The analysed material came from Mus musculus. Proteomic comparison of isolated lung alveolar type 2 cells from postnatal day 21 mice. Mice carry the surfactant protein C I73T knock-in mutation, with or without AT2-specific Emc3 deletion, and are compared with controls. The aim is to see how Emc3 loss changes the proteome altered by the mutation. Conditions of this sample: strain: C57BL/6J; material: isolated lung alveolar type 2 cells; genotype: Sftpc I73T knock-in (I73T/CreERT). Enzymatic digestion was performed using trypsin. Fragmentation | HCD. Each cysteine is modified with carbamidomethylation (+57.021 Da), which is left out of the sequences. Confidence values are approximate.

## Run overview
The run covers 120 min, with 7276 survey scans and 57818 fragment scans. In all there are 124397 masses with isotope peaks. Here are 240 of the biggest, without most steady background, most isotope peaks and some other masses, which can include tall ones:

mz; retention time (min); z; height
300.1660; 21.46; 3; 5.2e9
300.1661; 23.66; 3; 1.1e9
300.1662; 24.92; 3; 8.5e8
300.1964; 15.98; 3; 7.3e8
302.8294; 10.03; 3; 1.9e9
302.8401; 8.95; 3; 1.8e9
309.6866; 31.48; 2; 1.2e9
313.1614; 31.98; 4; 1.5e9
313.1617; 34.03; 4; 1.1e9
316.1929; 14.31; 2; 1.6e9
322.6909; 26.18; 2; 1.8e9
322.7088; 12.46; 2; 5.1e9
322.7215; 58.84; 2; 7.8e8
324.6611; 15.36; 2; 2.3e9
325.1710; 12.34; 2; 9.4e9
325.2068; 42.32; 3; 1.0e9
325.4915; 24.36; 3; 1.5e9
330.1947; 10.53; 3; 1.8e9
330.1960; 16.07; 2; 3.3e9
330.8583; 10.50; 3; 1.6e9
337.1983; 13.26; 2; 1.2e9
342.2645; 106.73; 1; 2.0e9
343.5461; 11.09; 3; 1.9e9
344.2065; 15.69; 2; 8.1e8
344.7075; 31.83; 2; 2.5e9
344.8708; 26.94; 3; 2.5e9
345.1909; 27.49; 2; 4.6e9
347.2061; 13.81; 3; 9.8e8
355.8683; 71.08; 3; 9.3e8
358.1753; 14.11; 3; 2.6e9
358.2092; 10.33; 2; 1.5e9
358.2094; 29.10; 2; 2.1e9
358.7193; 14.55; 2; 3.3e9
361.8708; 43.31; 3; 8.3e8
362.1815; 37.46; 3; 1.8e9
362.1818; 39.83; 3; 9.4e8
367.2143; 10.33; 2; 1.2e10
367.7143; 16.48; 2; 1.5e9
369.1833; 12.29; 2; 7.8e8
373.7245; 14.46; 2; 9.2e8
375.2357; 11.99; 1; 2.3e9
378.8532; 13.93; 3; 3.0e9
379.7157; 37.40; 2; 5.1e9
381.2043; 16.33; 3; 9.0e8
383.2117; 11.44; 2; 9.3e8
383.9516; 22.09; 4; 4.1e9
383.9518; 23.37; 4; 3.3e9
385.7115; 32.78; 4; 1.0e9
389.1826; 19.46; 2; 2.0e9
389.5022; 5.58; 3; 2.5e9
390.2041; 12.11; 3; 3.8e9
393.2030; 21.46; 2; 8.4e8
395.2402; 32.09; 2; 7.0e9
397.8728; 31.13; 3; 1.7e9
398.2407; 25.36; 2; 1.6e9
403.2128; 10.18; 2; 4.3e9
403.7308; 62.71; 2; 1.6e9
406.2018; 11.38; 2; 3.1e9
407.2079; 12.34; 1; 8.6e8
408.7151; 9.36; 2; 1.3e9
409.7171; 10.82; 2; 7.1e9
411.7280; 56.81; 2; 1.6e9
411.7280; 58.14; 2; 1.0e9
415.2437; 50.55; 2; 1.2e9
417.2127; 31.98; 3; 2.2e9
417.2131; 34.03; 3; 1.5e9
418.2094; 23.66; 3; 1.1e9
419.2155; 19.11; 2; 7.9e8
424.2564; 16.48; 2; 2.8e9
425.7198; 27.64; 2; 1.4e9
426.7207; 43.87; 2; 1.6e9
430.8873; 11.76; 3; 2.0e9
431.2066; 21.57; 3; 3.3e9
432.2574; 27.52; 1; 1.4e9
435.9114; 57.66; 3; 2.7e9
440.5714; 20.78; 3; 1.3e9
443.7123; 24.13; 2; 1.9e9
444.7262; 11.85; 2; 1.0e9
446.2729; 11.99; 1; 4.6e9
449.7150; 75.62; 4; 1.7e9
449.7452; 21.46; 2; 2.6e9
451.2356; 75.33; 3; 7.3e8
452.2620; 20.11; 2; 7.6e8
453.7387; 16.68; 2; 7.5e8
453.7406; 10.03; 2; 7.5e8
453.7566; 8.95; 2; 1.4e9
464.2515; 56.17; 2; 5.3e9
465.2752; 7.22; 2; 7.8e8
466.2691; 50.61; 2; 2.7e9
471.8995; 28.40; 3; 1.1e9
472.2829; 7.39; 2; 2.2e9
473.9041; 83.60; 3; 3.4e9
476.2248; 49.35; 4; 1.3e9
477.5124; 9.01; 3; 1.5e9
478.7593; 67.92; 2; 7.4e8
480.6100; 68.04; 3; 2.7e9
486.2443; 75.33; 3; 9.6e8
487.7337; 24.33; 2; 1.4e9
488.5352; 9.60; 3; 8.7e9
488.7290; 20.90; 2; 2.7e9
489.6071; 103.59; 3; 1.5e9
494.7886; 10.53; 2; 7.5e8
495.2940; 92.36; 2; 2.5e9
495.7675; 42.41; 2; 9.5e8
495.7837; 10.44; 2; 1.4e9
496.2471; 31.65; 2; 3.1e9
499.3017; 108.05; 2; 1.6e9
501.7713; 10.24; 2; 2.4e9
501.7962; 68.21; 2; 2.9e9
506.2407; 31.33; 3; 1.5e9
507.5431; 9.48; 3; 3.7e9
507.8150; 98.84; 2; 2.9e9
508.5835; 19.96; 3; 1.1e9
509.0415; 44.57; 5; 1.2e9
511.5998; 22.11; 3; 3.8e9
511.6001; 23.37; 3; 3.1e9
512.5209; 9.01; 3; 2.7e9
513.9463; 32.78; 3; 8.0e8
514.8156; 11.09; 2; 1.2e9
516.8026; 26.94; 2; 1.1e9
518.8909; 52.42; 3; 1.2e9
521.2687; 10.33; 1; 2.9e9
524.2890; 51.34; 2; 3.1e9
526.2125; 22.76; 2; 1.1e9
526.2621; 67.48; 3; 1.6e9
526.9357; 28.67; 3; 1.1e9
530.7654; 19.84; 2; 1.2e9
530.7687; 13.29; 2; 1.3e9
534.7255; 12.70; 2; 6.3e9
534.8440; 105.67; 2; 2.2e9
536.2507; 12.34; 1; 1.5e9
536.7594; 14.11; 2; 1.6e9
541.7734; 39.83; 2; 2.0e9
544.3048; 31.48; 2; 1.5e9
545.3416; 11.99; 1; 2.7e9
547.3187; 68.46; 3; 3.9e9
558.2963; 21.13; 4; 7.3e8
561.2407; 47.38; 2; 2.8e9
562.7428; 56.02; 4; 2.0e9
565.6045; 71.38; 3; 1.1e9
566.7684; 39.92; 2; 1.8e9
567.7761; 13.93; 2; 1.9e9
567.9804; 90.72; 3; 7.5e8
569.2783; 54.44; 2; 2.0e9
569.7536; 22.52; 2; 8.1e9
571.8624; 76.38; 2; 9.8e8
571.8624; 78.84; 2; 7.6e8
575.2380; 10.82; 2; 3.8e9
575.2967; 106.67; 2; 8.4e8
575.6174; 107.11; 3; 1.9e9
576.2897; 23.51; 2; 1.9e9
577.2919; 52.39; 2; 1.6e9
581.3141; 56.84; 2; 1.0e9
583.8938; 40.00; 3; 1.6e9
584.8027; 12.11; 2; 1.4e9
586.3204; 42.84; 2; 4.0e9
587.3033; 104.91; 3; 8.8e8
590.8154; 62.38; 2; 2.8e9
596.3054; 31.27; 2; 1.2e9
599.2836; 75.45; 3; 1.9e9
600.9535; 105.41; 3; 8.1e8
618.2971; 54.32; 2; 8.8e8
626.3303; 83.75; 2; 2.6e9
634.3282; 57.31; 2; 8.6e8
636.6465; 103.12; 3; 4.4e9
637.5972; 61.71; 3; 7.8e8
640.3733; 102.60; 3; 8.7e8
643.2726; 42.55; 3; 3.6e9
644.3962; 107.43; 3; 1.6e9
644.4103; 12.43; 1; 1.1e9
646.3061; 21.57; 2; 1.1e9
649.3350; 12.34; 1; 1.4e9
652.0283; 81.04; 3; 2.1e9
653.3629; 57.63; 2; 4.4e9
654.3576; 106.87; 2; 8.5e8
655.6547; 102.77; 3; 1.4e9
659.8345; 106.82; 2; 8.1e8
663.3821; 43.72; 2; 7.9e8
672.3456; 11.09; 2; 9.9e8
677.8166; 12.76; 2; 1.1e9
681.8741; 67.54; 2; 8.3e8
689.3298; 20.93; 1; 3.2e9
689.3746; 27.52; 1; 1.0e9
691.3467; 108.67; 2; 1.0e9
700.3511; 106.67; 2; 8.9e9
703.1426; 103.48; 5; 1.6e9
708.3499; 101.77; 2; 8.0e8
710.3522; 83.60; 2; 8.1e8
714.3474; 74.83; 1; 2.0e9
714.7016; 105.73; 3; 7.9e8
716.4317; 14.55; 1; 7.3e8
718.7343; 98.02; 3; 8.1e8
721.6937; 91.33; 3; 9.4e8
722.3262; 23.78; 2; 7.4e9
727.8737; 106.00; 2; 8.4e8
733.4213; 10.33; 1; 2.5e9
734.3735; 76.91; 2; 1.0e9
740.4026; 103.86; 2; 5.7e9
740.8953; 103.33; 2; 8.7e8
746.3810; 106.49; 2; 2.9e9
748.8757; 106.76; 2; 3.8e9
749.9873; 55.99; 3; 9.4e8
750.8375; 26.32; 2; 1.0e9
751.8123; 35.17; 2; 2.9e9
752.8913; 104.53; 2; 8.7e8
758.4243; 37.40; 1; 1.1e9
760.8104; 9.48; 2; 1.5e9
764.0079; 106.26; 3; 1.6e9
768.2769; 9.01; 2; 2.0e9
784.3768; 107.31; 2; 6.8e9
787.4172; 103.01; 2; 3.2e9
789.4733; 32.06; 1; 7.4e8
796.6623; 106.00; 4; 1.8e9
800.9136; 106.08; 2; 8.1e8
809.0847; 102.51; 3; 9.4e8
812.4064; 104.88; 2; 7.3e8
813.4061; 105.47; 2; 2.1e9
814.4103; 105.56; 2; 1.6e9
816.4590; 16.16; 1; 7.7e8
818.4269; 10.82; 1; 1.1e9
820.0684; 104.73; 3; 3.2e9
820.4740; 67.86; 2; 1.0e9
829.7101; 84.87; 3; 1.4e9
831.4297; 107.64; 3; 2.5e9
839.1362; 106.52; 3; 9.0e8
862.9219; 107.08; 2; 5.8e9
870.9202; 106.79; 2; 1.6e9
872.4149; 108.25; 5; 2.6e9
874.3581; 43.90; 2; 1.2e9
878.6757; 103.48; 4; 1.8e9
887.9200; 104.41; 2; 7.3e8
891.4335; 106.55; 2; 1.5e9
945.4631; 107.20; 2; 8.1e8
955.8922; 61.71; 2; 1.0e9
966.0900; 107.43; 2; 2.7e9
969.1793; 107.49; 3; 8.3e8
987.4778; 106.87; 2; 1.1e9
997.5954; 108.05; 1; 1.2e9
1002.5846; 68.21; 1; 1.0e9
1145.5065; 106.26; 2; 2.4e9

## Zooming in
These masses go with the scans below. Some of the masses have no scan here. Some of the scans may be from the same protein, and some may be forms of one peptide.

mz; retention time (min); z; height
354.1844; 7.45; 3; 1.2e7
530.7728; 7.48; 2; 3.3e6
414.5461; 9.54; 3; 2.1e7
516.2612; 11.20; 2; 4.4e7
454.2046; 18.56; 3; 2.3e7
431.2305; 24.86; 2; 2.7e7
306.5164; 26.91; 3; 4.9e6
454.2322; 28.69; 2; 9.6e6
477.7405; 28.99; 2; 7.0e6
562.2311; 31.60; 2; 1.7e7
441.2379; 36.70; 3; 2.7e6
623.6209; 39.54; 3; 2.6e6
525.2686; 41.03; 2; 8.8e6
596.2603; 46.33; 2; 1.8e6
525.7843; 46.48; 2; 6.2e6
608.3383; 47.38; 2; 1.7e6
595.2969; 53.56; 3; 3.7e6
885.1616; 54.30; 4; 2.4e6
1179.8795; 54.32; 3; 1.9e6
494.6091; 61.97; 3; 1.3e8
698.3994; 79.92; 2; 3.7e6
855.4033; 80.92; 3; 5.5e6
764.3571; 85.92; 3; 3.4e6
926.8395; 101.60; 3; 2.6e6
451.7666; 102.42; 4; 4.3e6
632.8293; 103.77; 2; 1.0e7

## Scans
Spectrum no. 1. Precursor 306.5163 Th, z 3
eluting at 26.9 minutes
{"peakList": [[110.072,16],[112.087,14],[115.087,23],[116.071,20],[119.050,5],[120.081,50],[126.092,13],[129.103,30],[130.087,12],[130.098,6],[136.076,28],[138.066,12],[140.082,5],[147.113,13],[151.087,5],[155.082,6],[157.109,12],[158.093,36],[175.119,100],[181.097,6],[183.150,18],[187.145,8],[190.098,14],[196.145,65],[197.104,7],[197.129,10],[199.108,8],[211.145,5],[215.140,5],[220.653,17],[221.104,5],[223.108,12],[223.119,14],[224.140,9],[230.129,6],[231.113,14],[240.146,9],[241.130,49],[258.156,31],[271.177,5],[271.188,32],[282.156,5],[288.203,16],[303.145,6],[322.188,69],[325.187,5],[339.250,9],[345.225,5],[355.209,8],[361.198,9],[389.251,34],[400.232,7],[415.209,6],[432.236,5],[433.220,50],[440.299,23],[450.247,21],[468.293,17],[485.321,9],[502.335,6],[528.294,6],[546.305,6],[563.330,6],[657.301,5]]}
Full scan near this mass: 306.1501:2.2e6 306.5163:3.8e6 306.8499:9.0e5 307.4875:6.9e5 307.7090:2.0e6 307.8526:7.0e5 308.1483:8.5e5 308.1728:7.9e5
Call: TRPLQFR
Conf.: confident
Peak assignments: [(112.087, "Imm-R-17"), (120.081, "Imm-F"), (157.109, "y1-18"), (158.093, "y1-17"), (175.119, "y1"), (183.150, "int PL-28"), (211.145, "int PL"), (240.146, "b2-18"), (241.130, "b2-17"), (258.156, "b2"), (322.188, "y2"), (355.209, "b3"), (400.232, "y6-17^2"), (432.236, "y3-18"), (433.220, "y3-17"), (440.299, "a4"), (450.247, "y3"), (468.293, "b4"), (546.305, "y4-17"), (563.330, "y4")]

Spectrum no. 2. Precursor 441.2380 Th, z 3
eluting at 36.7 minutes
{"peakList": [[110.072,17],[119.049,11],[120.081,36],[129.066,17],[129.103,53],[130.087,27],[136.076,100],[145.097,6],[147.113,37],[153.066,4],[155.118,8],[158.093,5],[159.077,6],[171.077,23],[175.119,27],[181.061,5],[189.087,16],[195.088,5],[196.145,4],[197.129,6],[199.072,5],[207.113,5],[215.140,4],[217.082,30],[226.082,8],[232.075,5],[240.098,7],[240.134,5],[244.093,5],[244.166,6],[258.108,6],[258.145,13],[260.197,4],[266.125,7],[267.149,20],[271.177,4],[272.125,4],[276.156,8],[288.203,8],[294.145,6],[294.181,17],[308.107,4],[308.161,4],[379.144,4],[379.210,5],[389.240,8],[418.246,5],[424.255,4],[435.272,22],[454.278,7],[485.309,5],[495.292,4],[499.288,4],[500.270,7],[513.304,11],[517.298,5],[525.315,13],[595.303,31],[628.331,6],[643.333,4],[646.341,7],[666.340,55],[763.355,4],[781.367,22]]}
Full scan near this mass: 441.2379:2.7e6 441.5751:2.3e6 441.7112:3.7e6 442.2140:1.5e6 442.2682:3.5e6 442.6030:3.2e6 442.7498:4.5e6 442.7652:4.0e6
Call: KLAEAYEQIEK
Conf.: confident
Peak assignments: [(129.103, "y1-18"), (130.087, "y1-17"), (136.076, "Imm-Y"), (147.113, "y1"), (258.145, "y2-18"), (272.125, "int AEA"), (276.156, "y2"), (389.240, "y3"), (424.255, "b4-18"), (485.309, "a5"), (495.292, "b5-18"), (499.288, "y4-18"), (500.270, "y4-17"), (513.304, "b5"), (517.298, "y4"), (628.331, "y5-18"), (646.341, "y5")]
Probable co-eluting peptide: TDACFIR/2 at m/z 441.71, with y1 175.119, b2 217.082, y2 288.203, y3 435.272, y4 595.303, y5 666.340, y6 781.367

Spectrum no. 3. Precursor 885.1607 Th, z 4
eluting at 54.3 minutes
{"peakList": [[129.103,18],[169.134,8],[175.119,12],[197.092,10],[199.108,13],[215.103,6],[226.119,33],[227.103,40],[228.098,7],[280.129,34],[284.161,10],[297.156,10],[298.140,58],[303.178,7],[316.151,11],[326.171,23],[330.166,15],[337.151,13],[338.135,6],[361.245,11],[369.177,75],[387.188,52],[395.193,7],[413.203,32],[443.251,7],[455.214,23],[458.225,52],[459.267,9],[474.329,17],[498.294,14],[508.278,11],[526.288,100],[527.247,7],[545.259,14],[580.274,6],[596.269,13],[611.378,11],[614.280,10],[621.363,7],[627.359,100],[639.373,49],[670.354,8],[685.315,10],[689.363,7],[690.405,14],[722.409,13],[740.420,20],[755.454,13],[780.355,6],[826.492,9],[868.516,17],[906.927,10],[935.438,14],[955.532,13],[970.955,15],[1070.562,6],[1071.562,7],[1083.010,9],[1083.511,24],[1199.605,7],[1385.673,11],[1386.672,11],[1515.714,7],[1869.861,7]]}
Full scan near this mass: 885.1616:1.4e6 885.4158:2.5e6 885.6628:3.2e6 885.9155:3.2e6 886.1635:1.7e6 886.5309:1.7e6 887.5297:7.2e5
Call: [Acetyl]-ATTAASSASEPEVEPQAGPEAEGEEDEAKPAGVQR
Conf.: fairly confident
Peak assignments: [(175.119, "y1"), (197.092, "b2-18"), (199.108, "int EP-28"), (215.103, "b2"), (226.119, "int PQ"), (227.103, "int EP"), (297.156, "int PQA"), (298.140, "b3-18"), (303.178, "y2"), (316.151, "b3"), (326.171, "int PEV"), (369.177, "b4-18"), (387.188, "b4"), (455.214, "int EPEV"), (458.225, "b5"), (459.267, "y4"), (527.247, "b6-18"), (545.259, "b6"), (580.274, "int PQAGPE"), (614.280, "b7-18"), (627.359, "y6"), (685.315, "b8-18"), (755.454, "y7"), (826.492, "y8"), (955.532, "y9"), (1070.562, "y10"), (1071.562, "y10 isotope"), (1083.010, "y21^2"), (1083.511, "y21^2 isotope"), (1199.605, "y11"), (1385.673, "y13"), (1386.672, "y13 isotope")]

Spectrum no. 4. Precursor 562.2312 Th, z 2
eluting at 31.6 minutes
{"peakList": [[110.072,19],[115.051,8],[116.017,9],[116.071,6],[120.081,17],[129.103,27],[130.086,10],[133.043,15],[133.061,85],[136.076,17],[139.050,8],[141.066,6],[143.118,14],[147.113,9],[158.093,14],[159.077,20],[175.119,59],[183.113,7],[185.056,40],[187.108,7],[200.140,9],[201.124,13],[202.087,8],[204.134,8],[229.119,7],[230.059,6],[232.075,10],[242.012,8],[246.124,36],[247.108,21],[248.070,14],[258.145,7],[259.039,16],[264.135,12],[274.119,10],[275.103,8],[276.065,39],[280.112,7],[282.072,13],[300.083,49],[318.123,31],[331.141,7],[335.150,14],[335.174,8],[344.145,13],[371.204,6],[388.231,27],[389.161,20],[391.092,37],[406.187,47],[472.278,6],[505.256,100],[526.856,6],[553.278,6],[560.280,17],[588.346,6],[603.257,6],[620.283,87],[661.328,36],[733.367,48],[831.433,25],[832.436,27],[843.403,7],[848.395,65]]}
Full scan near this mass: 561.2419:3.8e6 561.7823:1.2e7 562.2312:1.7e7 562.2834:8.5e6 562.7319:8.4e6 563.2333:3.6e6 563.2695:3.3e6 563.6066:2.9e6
Call: DCDLDVACR
Conf.: confident
Peak assignments: [(133.043, "Imm-C(cam)"), (158.093, "y1-17"), (175.119, "y1"), (201.124, "int DL-28"), (229.119, "int DL"), (232.075, "int AC"), (248.070, "a2"), (276.065, "b2"), (318.123, "y2-17"), (335.150, "y2"), (344.145, "int DLD"), (389.161, "y3-17"), (391.092, "b3"), (406.187, "y3"), (505.256, "y4"), (603.257, "y5-17"), (620.283, "y5"), (733.367, "y6"), (848.395, "y7")]

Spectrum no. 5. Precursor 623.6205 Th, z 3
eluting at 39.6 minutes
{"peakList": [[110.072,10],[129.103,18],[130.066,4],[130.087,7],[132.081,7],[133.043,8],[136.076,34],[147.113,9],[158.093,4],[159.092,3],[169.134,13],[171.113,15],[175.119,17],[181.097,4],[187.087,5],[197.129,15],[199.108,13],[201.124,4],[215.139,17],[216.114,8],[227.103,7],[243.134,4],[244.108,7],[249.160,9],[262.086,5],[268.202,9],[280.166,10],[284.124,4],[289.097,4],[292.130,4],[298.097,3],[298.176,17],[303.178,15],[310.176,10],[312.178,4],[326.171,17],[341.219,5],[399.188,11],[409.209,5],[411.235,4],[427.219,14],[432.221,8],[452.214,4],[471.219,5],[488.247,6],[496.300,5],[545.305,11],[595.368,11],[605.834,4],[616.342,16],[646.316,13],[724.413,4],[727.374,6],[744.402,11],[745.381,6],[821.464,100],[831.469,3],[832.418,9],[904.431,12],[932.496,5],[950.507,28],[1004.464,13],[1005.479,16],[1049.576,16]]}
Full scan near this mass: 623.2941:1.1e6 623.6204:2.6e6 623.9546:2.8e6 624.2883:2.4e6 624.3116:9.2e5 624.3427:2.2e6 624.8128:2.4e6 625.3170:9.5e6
Call: IYQQHCGGENLCVYK
Conf.: tentative
Peak assignments: [(110.072, "Imm-H"), (129.103, "y1-18"), (130.087, "y1-17"), (133.043, "Imm-C(cam)"), (136.076, "Imm-Y"), (147.113, "y1"), (249.160, "a2"), (310.176, "y2")]

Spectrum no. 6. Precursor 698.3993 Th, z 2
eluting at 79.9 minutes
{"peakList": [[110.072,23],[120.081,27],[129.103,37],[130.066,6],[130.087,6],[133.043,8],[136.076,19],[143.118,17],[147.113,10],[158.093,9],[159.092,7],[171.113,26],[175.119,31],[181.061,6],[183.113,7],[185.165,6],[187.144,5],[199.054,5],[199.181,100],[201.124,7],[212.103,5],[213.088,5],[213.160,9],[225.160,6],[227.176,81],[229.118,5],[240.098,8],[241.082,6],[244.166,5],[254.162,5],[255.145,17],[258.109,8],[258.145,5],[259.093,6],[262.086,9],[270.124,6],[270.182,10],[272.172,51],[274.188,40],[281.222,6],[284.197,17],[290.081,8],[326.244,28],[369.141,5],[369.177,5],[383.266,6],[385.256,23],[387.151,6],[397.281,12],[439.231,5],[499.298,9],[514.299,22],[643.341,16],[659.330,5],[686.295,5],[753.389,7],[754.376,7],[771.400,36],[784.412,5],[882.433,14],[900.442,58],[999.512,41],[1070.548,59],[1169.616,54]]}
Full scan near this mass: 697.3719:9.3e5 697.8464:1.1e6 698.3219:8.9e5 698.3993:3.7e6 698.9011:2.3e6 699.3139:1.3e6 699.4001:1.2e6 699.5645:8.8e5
Call: LIVAVEQEEIPR
Conf.: confident
Peak assignments: [(143.118, "int VA-28"), (158.093, "y1-17"), (171.113, "int VA"), (175.119, "y1"), (185.165, "int IV-28"), (199.181, "a2"), (201.124, "int VE-28"), (213.160, "int IV"), (227.176, "b2"), (229.118, "int VE"), (240.098, "int EQ-18"), (241.082, "int EE-18"), (254.162, "y2-18"), (255.145, "y2-17"), (258.109, "int EQ"), (259.093, "int EE"), (270.182, "int VAV"), (272.172, "y2"), (284.197, "int IVA"), (326.244, "b3"), (369.141, "int EQE-18"), (383.266, "int IVAV"), (385.256, "y3"), (387.151, "int EQE"), (397.281, "b4"), (514.299, "y4"), (643.341, "y5"), (753.389, "y6-18"), (754.376, "y6-17"), (771.400, "y6"), (882.433, "y7-18"), (900.442, "y7"), (999.512, "y8"), (1070.548, "y9"), (1169.616, "y10")]

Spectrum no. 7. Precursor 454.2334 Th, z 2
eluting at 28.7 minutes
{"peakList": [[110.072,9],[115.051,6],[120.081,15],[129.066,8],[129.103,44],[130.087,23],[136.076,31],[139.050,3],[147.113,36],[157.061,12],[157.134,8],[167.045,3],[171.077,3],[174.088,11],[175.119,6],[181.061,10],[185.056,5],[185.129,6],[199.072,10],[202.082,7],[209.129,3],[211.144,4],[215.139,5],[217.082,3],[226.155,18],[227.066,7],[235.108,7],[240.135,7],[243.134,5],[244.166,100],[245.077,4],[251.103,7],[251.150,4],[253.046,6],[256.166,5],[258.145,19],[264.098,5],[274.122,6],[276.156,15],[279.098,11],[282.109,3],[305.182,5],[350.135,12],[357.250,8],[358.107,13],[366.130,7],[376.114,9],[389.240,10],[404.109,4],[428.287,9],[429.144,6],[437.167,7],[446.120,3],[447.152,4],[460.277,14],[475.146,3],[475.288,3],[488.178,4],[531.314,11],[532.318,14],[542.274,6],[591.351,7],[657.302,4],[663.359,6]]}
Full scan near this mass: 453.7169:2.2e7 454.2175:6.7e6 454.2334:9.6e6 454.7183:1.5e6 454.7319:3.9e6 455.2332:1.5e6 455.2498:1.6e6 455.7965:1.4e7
Call: NSDYAIPK
Conf.: confident
Peak assignments: [(129.103, "y1-18"), (130.087, "y1-17"), (136.076, "Imm-Y"), (147.113, "y1"), (174.088, "a2"), (185.056, "b2-17"), (202.082, "b2"), (226.155, "y2-18"), (244.166, "y2"), (350.135, "int DYA"), (357.250, "y3"), (366.130, "int SDY"), (428.287, "y4"), (437.167, "int SDYA"), (591.351, "y5")]
Probable co-eluting peptide: EDMAALEK/2 at m/z 453.72, with b2 245.077, y2 276.156, y3 389.240, b4 447.152, y4 460.277, y5 531.314

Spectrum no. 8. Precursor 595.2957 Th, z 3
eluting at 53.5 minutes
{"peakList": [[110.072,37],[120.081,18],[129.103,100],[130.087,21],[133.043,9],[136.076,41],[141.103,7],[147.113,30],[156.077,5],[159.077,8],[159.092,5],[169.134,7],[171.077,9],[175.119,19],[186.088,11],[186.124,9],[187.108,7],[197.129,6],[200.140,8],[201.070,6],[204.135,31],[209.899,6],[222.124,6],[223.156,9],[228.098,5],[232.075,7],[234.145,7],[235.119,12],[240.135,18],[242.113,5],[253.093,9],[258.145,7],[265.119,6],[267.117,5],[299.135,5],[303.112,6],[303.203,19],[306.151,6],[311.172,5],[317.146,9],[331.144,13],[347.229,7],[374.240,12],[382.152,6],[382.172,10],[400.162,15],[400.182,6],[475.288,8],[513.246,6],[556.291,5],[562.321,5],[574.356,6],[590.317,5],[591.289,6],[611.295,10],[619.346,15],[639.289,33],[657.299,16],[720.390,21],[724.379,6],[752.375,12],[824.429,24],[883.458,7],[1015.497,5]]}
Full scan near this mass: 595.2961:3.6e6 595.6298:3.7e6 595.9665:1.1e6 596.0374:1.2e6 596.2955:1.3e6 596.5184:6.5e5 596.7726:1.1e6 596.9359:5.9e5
Call: EKFDHIMYTGSTAVGK
Conf.: confident
Peak assignments: [(110.072, "Imm-H"), (120.081, "Imm-F"), (129.103, "y1-18"), (130.087, "y1-17"), (136.076, "Imm-Y"), (147.113, "y1"), (159.077, "int TG"), (186.124, "y2-18"), (187.108, "y2-17"), (204.135, "y2"), (240.135, "b2-18"), (253.093, "int DH"), (258.145, "b2"), (265.119, "int YT"), (303.203, "y3"), (317.146, "int GSTA"), (374.240, "y4"), (400.162, "int FDH"), (475.288, "y5"), (513.246, "int FDHI"), (562.321, "y6"), (619.346, "y7"), (639.289, "b5-18"), (657.299, "b5"), (720.390, "y8"), (752.375, "b6-18"), (883.458, "y9")]

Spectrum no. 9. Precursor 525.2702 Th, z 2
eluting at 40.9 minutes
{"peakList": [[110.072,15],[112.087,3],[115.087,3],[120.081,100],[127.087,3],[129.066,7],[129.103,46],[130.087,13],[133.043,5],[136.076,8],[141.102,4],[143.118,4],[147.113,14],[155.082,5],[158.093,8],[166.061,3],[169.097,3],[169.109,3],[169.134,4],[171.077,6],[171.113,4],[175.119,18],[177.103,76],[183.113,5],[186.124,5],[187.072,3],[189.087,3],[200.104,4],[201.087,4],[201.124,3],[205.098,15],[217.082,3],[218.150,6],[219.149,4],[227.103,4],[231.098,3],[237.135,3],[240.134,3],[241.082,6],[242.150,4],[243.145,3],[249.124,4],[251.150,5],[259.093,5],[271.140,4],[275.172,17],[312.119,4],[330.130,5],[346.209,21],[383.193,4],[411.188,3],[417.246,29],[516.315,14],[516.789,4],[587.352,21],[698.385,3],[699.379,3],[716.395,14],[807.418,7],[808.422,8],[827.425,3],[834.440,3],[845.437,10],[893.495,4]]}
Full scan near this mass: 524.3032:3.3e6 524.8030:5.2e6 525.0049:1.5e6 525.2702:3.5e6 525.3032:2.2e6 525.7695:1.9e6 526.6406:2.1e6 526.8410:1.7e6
Call: GFEEAVAAGAK
Conf.: confident
Peak assignments: [(120.081, "Imm-F"), (129.066, "int AG"), (129.103, "y1-18"), (130.087, "y1-17"), (143.118, "int AV-28"), (147.113, "y1"), (171.113, "int AV"), (177.103, "a2"), (200.104, "int AAG"), (201.087, "int EA"), (201.124, "y2-17"), (205.098, "b2"), (218.150, "y2"), (231.098, "int EE-28"), (241.082, "int EE-18"), (242.150, "int AVA"), (259.093, "int EE"), (271.140, "int AAGA"), (275.172, "y3"), (312.119, "int EEA-18"), (330.130, "int EEA"), (346.209, "y4"), (417.246, "y5"), (516.315, "y6"), (587.352, "y7"), (698.385, "y8-18"), (716.395, "y8"), (827.425, "y9-18"), (845.437, "y9")]

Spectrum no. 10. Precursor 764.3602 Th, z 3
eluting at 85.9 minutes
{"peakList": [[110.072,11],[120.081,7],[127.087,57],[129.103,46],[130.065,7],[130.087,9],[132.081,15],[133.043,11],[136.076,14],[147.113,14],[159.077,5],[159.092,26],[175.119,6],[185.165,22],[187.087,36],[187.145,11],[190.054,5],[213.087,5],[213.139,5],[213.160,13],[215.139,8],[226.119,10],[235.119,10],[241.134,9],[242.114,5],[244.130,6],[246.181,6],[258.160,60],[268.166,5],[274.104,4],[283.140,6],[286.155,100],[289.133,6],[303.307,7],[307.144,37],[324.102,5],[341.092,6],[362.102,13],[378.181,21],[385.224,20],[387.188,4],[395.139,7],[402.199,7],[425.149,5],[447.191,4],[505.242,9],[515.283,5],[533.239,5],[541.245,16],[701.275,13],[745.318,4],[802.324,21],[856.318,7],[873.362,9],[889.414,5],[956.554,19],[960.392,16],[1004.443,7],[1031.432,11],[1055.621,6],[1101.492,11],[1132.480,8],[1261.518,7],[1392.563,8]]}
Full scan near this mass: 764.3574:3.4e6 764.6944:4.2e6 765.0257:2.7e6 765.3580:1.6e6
Call: VWVLTGDKMETASATCYACK
Conf.: confident
Peak assignments: [(129.103, "y1-18"), (130.087, "y1-17"), (133.043, "Imm-C(cam)"), (136.076, "Imm-Y"), (147.113, "y1"), (159.077, "int TG"), (159.092, "Imm-W"), (185.165, "int VL-28"), (187.145, "int LT-28"), (213.160, "int VL"), (215.139, "int LT"), (244.130, "int DK"), (258.160, "a2"), (274.104, "int TGD"), (286.155, "b2"), (289.133, "y2-18"), (307.144, "y2"), (324.102, "int CY"), (378.181, "y3"), (385.224, "b3"), (387.188, "int LTGD"), (395.139, "int CYA"), (402.199, "int TGDK"), (425.149, "int TCY"), (541.245, "y4"), (701.275, "y5"), (802.324, "y6"), (873.362, "y7"), (960.392, "y8"), (1031.432, "y9"), (1132.480, "y10"), (1261.518, "y11"), (1392.563, "y12")]

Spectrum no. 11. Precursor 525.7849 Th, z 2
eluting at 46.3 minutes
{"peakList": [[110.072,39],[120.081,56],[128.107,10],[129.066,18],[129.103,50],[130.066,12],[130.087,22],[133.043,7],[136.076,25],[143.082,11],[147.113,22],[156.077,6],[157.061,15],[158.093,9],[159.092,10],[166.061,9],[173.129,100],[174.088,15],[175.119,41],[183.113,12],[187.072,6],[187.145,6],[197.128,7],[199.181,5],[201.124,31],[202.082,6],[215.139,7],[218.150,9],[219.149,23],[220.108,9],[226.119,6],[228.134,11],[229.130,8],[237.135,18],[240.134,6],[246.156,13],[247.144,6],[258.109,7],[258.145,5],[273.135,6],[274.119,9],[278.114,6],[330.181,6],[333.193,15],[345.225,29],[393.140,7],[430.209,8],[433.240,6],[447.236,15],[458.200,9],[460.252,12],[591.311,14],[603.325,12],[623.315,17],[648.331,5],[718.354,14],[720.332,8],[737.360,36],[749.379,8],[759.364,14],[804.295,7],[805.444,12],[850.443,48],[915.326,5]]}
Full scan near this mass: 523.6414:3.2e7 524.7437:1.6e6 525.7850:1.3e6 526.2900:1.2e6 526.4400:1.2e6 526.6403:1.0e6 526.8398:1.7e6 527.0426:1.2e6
Call: TVINYDVAR
Conf.: confident
Peak assignments: [(136.076, "Imm-Y"), (158.093, "y1-17"), (173.129, "a2"), (175.119, "y1"), (183.113, "b2-18"), (201.124, "b2"), (228.134, "int IN"), (229.130, "y2-17"), (246.156, "y2"), (278.114, "int NY"), (345.225, "y3"), (393.140, "int NYD"), (460.252, "y4"), (591.311, "b5"), (623.315, "y5"), (720.332, "y6-17"), (737.360, "y6"), (850.443, "y7")]

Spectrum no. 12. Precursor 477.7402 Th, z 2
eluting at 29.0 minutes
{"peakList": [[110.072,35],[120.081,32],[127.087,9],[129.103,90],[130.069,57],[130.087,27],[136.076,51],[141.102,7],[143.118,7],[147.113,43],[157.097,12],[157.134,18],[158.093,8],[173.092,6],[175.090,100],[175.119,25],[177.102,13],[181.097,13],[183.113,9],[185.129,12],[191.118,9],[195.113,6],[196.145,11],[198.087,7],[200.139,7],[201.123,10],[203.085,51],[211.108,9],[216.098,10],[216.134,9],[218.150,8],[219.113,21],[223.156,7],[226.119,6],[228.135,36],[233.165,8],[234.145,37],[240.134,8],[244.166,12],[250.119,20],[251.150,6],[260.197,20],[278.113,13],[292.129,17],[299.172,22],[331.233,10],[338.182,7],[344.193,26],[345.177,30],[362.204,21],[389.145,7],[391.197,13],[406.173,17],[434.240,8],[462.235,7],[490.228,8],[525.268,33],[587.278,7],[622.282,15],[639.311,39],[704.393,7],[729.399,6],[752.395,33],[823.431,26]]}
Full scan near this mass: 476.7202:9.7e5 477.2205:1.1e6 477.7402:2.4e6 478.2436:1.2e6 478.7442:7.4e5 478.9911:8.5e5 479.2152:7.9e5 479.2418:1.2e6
Call: MALNYQSK
Conf.: confident
Peak assignments: [(129.103, "y1-18"), (130.087, "y1-17"), (136.076, "Imm-Y"), (147.113, "y1"), (157.134, "int AL-28"), (175.090, "a2"), (185.129, "int AL"), (198.087, "int QS-18"), (200.139, "int LN-28"), (203.085, "b2"), (216.098, "int QS"), (216.134, "y2-18"), (228.135, "int LN"), (234.145, "y2"), (250.119, "int NY-28"), (278.113, "int NY"), (292.129, "int YQ"), (299.172, "int ALN"), (344.193, "y3-18"), (345.177, "y3-17"), (362.204, "y3"), (391.197, "int LNY"), (406.173, "int NYQ"), (462.235, "int ALNY"), (525.268, "y4"), (622.282, "y5-17"), (639.311, "y5"), (752.395, "y6"), (823.431, "y7")]

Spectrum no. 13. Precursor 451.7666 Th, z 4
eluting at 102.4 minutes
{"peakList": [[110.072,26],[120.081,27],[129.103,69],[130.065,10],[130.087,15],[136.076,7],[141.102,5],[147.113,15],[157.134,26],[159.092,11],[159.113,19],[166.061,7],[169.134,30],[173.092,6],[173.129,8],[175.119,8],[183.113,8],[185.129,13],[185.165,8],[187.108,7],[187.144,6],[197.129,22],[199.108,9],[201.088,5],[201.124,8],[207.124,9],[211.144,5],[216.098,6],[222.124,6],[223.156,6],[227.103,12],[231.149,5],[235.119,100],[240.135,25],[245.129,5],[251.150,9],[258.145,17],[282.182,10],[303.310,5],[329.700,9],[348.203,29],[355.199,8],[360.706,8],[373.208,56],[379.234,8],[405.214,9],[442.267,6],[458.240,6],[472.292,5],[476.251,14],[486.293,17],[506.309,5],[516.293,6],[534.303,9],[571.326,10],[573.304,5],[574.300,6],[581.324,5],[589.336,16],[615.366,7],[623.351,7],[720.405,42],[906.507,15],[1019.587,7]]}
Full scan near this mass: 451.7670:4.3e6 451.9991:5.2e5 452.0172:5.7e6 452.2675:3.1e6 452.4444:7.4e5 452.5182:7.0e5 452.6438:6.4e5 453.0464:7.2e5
Call: LAEKFPVISVPHLPEK
Conf.: confident
Peak assignments: [(110.072, "Imm-H"), (120.081, "Imm-F"), (129.103, "y1-18"), (130.087, "y1-17"), (147.113, "y1"), (157.134, "a2"), (185.129, "b2"), (187.108, "y3^2"), (258.145, "y2-18"), (348.203, "int PHL"), (355.199, "y3-18"), (360.706, "y6^2"), (373.208, "y3"), (405.214, "int EKF"), (442.267, "b4"), (472.292, "int KFPV"), (476.251, "int AEKF"), (486.293, "y4"), (571.326, "b5-18"), (574.300, "int PHLPE"), (589.336, "b5"), (623.351, "y5"), (720.405, "y6"), (906.507, "y8"), (1019.587, "y9")]

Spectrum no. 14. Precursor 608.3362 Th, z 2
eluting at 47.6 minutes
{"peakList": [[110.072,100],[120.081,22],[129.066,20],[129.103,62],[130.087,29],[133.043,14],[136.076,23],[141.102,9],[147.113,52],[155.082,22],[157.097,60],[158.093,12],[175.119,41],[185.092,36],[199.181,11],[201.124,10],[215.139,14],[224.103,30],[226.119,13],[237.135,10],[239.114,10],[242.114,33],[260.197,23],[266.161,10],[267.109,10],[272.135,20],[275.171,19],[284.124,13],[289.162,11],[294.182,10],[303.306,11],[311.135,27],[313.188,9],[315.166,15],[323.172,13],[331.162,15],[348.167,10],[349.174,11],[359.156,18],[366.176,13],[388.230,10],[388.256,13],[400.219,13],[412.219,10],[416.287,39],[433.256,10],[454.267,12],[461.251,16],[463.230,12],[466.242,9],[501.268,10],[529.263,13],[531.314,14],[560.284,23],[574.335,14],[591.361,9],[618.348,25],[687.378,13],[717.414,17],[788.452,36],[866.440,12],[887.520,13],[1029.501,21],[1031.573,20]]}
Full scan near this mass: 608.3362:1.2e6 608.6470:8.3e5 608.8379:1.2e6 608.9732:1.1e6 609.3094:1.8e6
Call: SPGSVAVSN[Deamidated]GVIK
Conf.: confident
Peak assignments: [(129.103, "y1-18"), (130.087, "y1-17"), (147.113, "y1"), (157.097, "a2"), (185.092, "b2"), (224.103, "b3-18"), (242.114, "b3"), (260.197, "y2"), (311.135, "b4-18"), (315.166, "int GSVA"), (359.156, "int VSN[Deamidated]G"), (412.219, "int PGSVA"), (416.287, "y4"), (531.314, "y5"), (618.348, "y6"), (717.414, "y7"), (788.452, "y8"), (887.520, "y9"), (1031.573, "y11")]

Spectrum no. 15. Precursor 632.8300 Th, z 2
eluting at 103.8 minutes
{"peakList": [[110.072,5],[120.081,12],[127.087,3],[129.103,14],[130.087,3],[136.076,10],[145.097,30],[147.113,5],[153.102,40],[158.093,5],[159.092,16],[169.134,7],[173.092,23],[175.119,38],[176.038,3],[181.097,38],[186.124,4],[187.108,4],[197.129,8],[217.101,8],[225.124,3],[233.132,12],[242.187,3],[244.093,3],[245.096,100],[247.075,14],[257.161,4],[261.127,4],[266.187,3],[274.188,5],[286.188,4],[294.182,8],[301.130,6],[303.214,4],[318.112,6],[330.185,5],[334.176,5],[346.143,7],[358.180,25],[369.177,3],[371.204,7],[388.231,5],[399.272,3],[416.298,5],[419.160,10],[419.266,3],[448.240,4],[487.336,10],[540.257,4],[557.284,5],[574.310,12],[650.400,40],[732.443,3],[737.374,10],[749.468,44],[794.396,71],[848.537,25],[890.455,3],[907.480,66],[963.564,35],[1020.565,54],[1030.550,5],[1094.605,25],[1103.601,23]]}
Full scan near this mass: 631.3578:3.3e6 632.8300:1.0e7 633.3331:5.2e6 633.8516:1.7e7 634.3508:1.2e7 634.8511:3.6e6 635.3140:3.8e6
Call: PM[Oxidation]ILGYWNVR
Conf.: confident
Peak assignments: [(136.076, "Imm-Y"), (158.093, "y1-17"), (159.092, "Imm-W"), (175.119, "y1"), (181.097, "b2-64"), (217.101, "a2"), (233.132, "int M[Oxidation]I-28"), (245.096, "b2"), (257.161, "y2-17"), (261.127, "int M[Oxidation]I"), (274.188, "y2"), (294.182, "b3-64"), (301.130, "int WN"), (330.185, "a3"), (334.176, "int LGY"), (358.180, "b3"), (371.204, "y3-17"), (388.231, "y3"), (557.284, "y4-17"), (574.310, "y4"), (737.374, "y5"), (794.396, "y6"), (890.455, "y7-17"), (907.480, "y7"), (1020.565, "y8"), (1103.601, "y9-64")]

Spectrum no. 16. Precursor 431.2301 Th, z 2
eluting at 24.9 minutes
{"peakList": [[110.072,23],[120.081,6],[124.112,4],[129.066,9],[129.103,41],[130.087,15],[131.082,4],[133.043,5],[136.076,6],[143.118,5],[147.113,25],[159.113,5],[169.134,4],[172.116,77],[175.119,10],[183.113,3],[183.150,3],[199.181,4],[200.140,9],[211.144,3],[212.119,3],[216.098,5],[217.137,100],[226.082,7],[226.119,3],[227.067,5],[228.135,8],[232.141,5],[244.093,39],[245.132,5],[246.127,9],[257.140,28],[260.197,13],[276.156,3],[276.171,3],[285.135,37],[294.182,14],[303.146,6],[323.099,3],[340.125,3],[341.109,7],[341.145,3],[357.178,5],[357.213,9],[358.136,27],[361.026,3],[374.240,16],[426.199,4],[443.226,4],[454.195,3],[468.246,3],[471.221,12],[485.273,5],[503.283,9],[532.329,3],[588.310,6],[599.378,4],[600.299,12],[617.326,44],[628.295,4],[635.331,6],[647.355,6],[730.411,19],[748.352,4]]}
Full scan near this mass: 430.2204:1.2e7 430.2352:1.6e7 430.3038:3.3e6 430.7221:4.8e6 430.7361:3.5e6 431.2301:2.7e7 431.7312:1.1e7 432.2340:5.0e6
Call: MINENLK
Conf.: confident
Peak assignments: [(129.103, "y1-18"), (130.087, "y1-17"), (147.113, "y1"), (217.137, "a2"), (245.132, "b2"), (260.197, "y2"), (340.125, "int NEN-18"), (357.178, "int INE"), (357.213, "y3-17"), (358.136, "int NEN"), (374.240, "y3"), (471.221, "int INEN"), (485.273, "y4-18"), (503.283, "y4"), (600.299, "y5-17"), (617.326, "y5"), (730.411, "y6")]

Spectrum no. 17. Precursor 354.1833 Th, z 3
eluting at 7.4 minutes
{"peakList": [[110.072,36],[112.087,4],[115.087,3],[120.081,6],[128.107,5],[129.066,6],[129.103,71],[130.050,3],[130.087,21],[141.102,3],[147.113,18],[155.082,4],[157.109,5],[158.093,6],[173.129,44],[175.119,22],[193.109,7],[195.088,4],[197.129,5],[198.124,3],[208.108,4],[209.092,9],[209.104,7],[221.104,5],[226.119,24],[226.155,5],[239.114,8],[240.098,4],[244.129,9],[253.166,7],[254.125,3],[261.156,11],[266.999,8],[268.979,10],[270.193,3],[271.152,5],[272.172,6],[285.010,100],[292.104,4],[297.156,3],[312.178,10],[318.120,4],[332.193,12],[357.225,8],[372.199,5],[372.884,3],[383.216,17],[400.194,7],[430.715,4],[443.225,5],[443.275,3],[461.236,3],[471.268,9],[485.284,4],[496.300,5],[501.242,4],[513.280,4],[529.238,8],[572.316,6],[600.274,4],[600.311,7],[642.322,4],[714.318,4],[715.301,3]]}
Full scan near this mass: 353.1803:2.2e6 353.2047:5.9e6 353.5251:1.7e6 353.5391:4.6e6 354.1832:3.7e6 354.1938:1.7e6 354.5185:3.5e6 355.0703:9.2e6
Call: SLRNEEANK
Conf.: fairly confident
Peak assignments: [(112.087, "Imm-R-17"), (129.103, "y1-18"), (130.087, "y1-17"), (147.113, "y1"), (173.129, "a2"), (244.129, "y2-17"), (261.156, "y2"), (332.193, "y3"), (357.225, "b3"), (400.194, "int RNE"), (430.715, "y7^2"), (443.225, "y4-18"), (443.275, "a4"), (461.236, "y4"), (471.268, "b4"), (513.280, "int LRNE"), (529.238, "int RNEE"), (572.316, "a5"), (600.311, "b5")]

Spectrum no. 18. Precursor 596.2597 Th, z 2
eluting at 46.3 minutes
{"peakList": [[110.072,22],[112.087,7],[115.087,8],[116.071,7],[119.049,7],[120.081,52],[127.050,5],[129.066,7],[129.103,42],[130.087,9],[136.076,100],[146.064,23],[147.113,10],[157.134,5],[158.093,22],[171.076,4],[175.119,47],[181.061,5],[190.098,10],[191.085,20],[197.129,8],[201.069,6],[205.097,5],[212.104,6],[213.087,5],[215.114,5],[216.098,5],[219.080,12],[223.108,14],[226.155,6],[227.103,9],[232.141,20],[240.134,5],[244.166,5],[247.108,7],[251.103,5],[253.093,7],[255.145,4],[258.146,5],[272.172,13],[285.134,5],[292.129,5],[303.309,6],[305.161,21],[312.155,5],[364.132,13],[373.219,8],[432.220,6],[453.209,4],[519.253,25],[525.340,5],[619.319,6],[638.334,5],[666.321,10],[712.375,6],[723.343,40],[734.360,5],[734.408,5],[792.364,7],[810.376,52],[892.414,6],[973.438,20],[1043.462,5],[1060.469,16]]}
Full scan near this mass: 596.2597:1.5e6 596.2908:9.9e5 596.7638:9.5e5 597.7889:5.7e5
Call: MSYSGFSAEGR
Conf.: confident
Peak assignments: [(112.087, "Imm-R-17"), (120.081, "Imm-F"), (136.076, "Imm-Y"), (158.093, "y1-17"), (175.119, "y1"), (191.085, "a2"), (201.069, "b2-18"), (205.097, "int GF"), (215.114, "y2-17"), (219.080, "b2"), (223.108, "int SY-28"), (232.141, "y2"), (251.103, "int SY"), (292.129, "int SGF"), (364.132, "b3-18"), (432.220, "y4"), (519.253, "y5"), (666.321, "y6"), (723.343, "y7"), (792.364, "y8-18"), (810.376, "y8"), (973.438, "y9"), (1060.469, "y10")]

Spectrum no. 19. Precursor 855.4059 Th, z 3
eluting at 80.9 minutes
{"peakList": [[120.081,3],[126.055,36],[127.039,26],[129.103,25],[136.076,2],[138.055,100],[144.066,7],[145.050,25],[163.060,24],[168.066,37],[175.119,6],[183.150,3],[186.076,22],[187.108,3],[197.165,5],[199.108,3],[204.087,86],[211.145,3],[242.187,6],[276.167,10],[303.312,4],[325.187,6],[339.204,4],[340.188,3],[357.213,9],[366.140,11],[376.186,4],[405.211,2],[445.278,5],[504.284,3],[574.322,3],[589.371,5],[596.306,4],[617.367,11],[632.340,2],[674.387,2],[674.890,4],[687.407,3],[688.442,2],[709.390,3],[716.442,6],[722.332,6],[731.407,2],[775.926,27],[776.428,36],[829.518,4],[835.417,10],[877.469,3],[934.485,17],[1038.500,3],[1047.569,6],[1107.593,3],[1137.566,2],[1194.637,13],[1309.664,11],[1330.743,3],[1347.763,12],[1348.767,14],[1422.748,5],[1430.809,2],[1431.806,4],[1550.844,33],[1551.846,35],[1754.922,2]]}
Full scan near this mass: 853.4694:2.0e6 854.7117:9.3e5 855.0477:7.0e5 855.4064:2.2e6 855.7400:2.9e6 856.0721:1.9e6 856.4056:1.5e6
Call: KLDFIVLN[Glycan:HexNAc2Hex5]ETR
Conf.: fairly confident
Peak assignments: [(120.081, "Imm-F"), (138.055, "HexNAc fragment"), (144.066, "HexNAc fragment"), (168.066, "HexNAc-2H2O"), (175.119, "y1"), (186.076, "HexNAc-H2O"), (204.087, "HexNAc"), (242.187, "b2"), (276.167, "y2"), (339.204, "b3-18"), (340.188, "b3-17"), (357.213, "b3"), (366.140, "HexHexNAc"), (376.186, "int LDF"), (405.211, "y3"), (504.284, "b4"), (589.371, "a5"), (617.367, "b5"), (632.340, "y5"), (674.387, "Y0^2"), (674.890, "Y0^2 isotope"), (688.442, "a6"), (716.442, "b6"), (731.407, "y6"), (775.926, "Y1^2"), (776.428, "Y1^2 isotope"), (829.518, "b7"), (877.469, "Y2^2"), (1347.763, "Y0"), (1348.767, "Y0 isotope"), (1550.844, "Y1"), (1551.846, "Y1 isotope")]

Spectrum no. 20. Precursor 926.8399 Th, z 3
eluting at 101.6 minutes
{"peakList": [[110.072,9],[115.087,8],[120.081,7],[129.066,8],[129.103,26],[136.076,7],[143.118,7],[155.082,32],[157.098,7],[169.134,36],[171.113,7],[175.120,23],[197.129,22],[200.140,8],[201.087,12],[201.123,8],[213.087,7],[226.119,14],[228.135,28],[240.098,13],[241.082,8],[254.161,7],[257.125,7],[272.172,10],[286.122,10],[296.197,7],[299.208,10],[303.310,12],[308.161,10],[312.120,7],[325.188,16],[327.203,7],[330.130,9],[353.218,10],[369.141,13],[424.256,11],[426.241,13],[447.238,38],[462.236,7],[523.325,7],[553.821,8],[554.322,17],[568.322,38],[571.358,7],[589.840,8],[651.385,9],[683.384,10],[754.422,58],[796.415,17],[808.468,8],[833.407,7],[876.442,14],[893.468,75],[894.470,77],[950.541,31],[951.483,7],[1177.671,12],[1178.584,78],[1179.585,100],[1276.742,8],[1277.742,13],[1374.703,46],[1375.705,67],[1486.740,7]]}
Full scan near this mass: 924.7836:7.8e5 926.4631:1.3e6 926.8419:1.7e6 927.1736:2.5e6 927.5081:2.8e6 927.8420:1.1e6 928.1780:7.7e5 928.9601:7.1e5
Call: KAVQGGAAAPVVGAVQPVPGMPPMPQAPR
Conf.: confident
Peak assignments: [(129.066, "int GA"), (129.103, "int VG-28"), (143.118, "int AV-28"), (155.082, "int PG"), (157.098, "int VG"), (169.134, "int PV-28"), (171.113, "int AV"), (175.120, "y1"), (197.129, "int PV"), (200.140, "b2"), (226.119, "int QP"), (228.135, "int VQ"), (254.161, "y2-18"), (257.125, "int GGAA"), (272.172, "y2"), (286.122, "int PGM"), (296.197, "int PVV"), (299.208, "b3"), (325.188, "int VQP"), (327.203, "int VVGA"), (353.218, "int PVVG"), (424.256, "int VQPV"), (426.241, "b10^2"), (447.238, "y8^2"), (523.325, "int PVVGAV"), (553.821, "b13^2"), (568.322, "y5"), (683.384, "b8"), (754.422, "b9"), (796.415, "y7"), (876.442, "y8-17"), (893.468, "y8"), (894.470, "y8 isotope"), (950.541, "b11"), (1177.671, "b14"), (1178.584, "y11"), (1179.585, "y11 isotope"), (1276.742, "b15"), (1374.703, "y13"), (1375.705, "y13 isotope")]

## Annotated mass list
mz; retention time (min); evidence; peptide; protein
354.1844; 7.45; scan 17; SLRNEEANK; Aldh3a1
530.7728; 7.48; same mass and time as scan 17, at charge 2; SLRNEEANK; Aldh3a1
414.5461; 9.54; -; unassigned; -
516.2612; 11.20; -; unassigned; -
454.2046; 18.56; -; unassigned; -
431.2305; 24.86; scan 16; MINENLK; Aldh3a1
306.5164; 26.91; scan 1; TRPLQFR; Aldh3a1
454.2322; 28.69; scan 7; NSDYAIPK; Atp11a
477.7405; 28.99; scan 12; MALNYQSK; Atp11a
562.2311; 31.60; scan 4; DCDLDVACR; Aldh3a1 (or a close relative)
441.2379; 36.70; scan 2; KLAEAYEQIEK; Atp11a
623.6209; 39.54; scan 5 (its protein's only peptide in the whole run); IYQQHCGGENLCVYK (uncertain); Erich3, if the peptide is right (rests on one peptide)
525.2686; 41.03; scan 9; GFEEAVAAGAK; Hmgcl
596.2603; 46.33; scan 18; MSYSGFSAEGR; Abraxas2
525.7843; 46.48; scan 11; TVINYDVAR; Ddx42
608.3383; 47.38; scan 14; SPGSVAVSN[Deamidated]GVIK; Sec23ip
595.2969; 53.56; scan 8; EKFDHIMYTGSTAVGK; Aldh3a1
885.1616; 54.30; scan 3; [Acetyl]-ATTAASSASEPEVEPQAGPEAEGEEDEAKPAGVQR; Sart3
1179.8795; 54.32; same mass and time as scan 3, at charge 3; [Acetyl]-ATTAASSASEPEVEPQAGPEAEGEEDEAKPAGVQR; Sart3
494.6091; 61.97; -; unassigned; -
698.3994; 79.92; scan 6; LIVAVEQEEIPR; L2hgdh
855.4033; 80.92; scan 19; KLDFIVLN[Glycan:HexNAc2Hex5]ETR; Dpp4
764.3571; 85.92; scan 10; VWVLTGDKMETASATCYACK; Atp11a
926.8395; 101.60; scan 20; KAVQGGAAAPVVGAVQPVPGMPPMPQAPR; Snrpa
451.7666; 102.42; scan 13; LAEKFPVISVPHLPEK; Snx18
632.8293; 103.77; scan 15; PM[Oxidation]ILGYWNVR; Gstm1

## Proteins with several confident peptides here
- Scans 1, 4, 8, 16 and 17: 5 peptides of Aldehyde dehydrogenase, dimeric NADP-preferring (Aldh3a1, P47739). These scans cover residues 20-26, 36-42, 179-194, 222-230 and 432-440 of its 453 residues. 1 of the peptides could also come from a close relative.
- Scans 2, 7, 10 and 12: 4 peptides of Phospholipid-transporting ATPase IH (Atp11a, P98197). These scans cover residues 275-282, 643-653, 685-704 and 856-863 of its 1187 residues.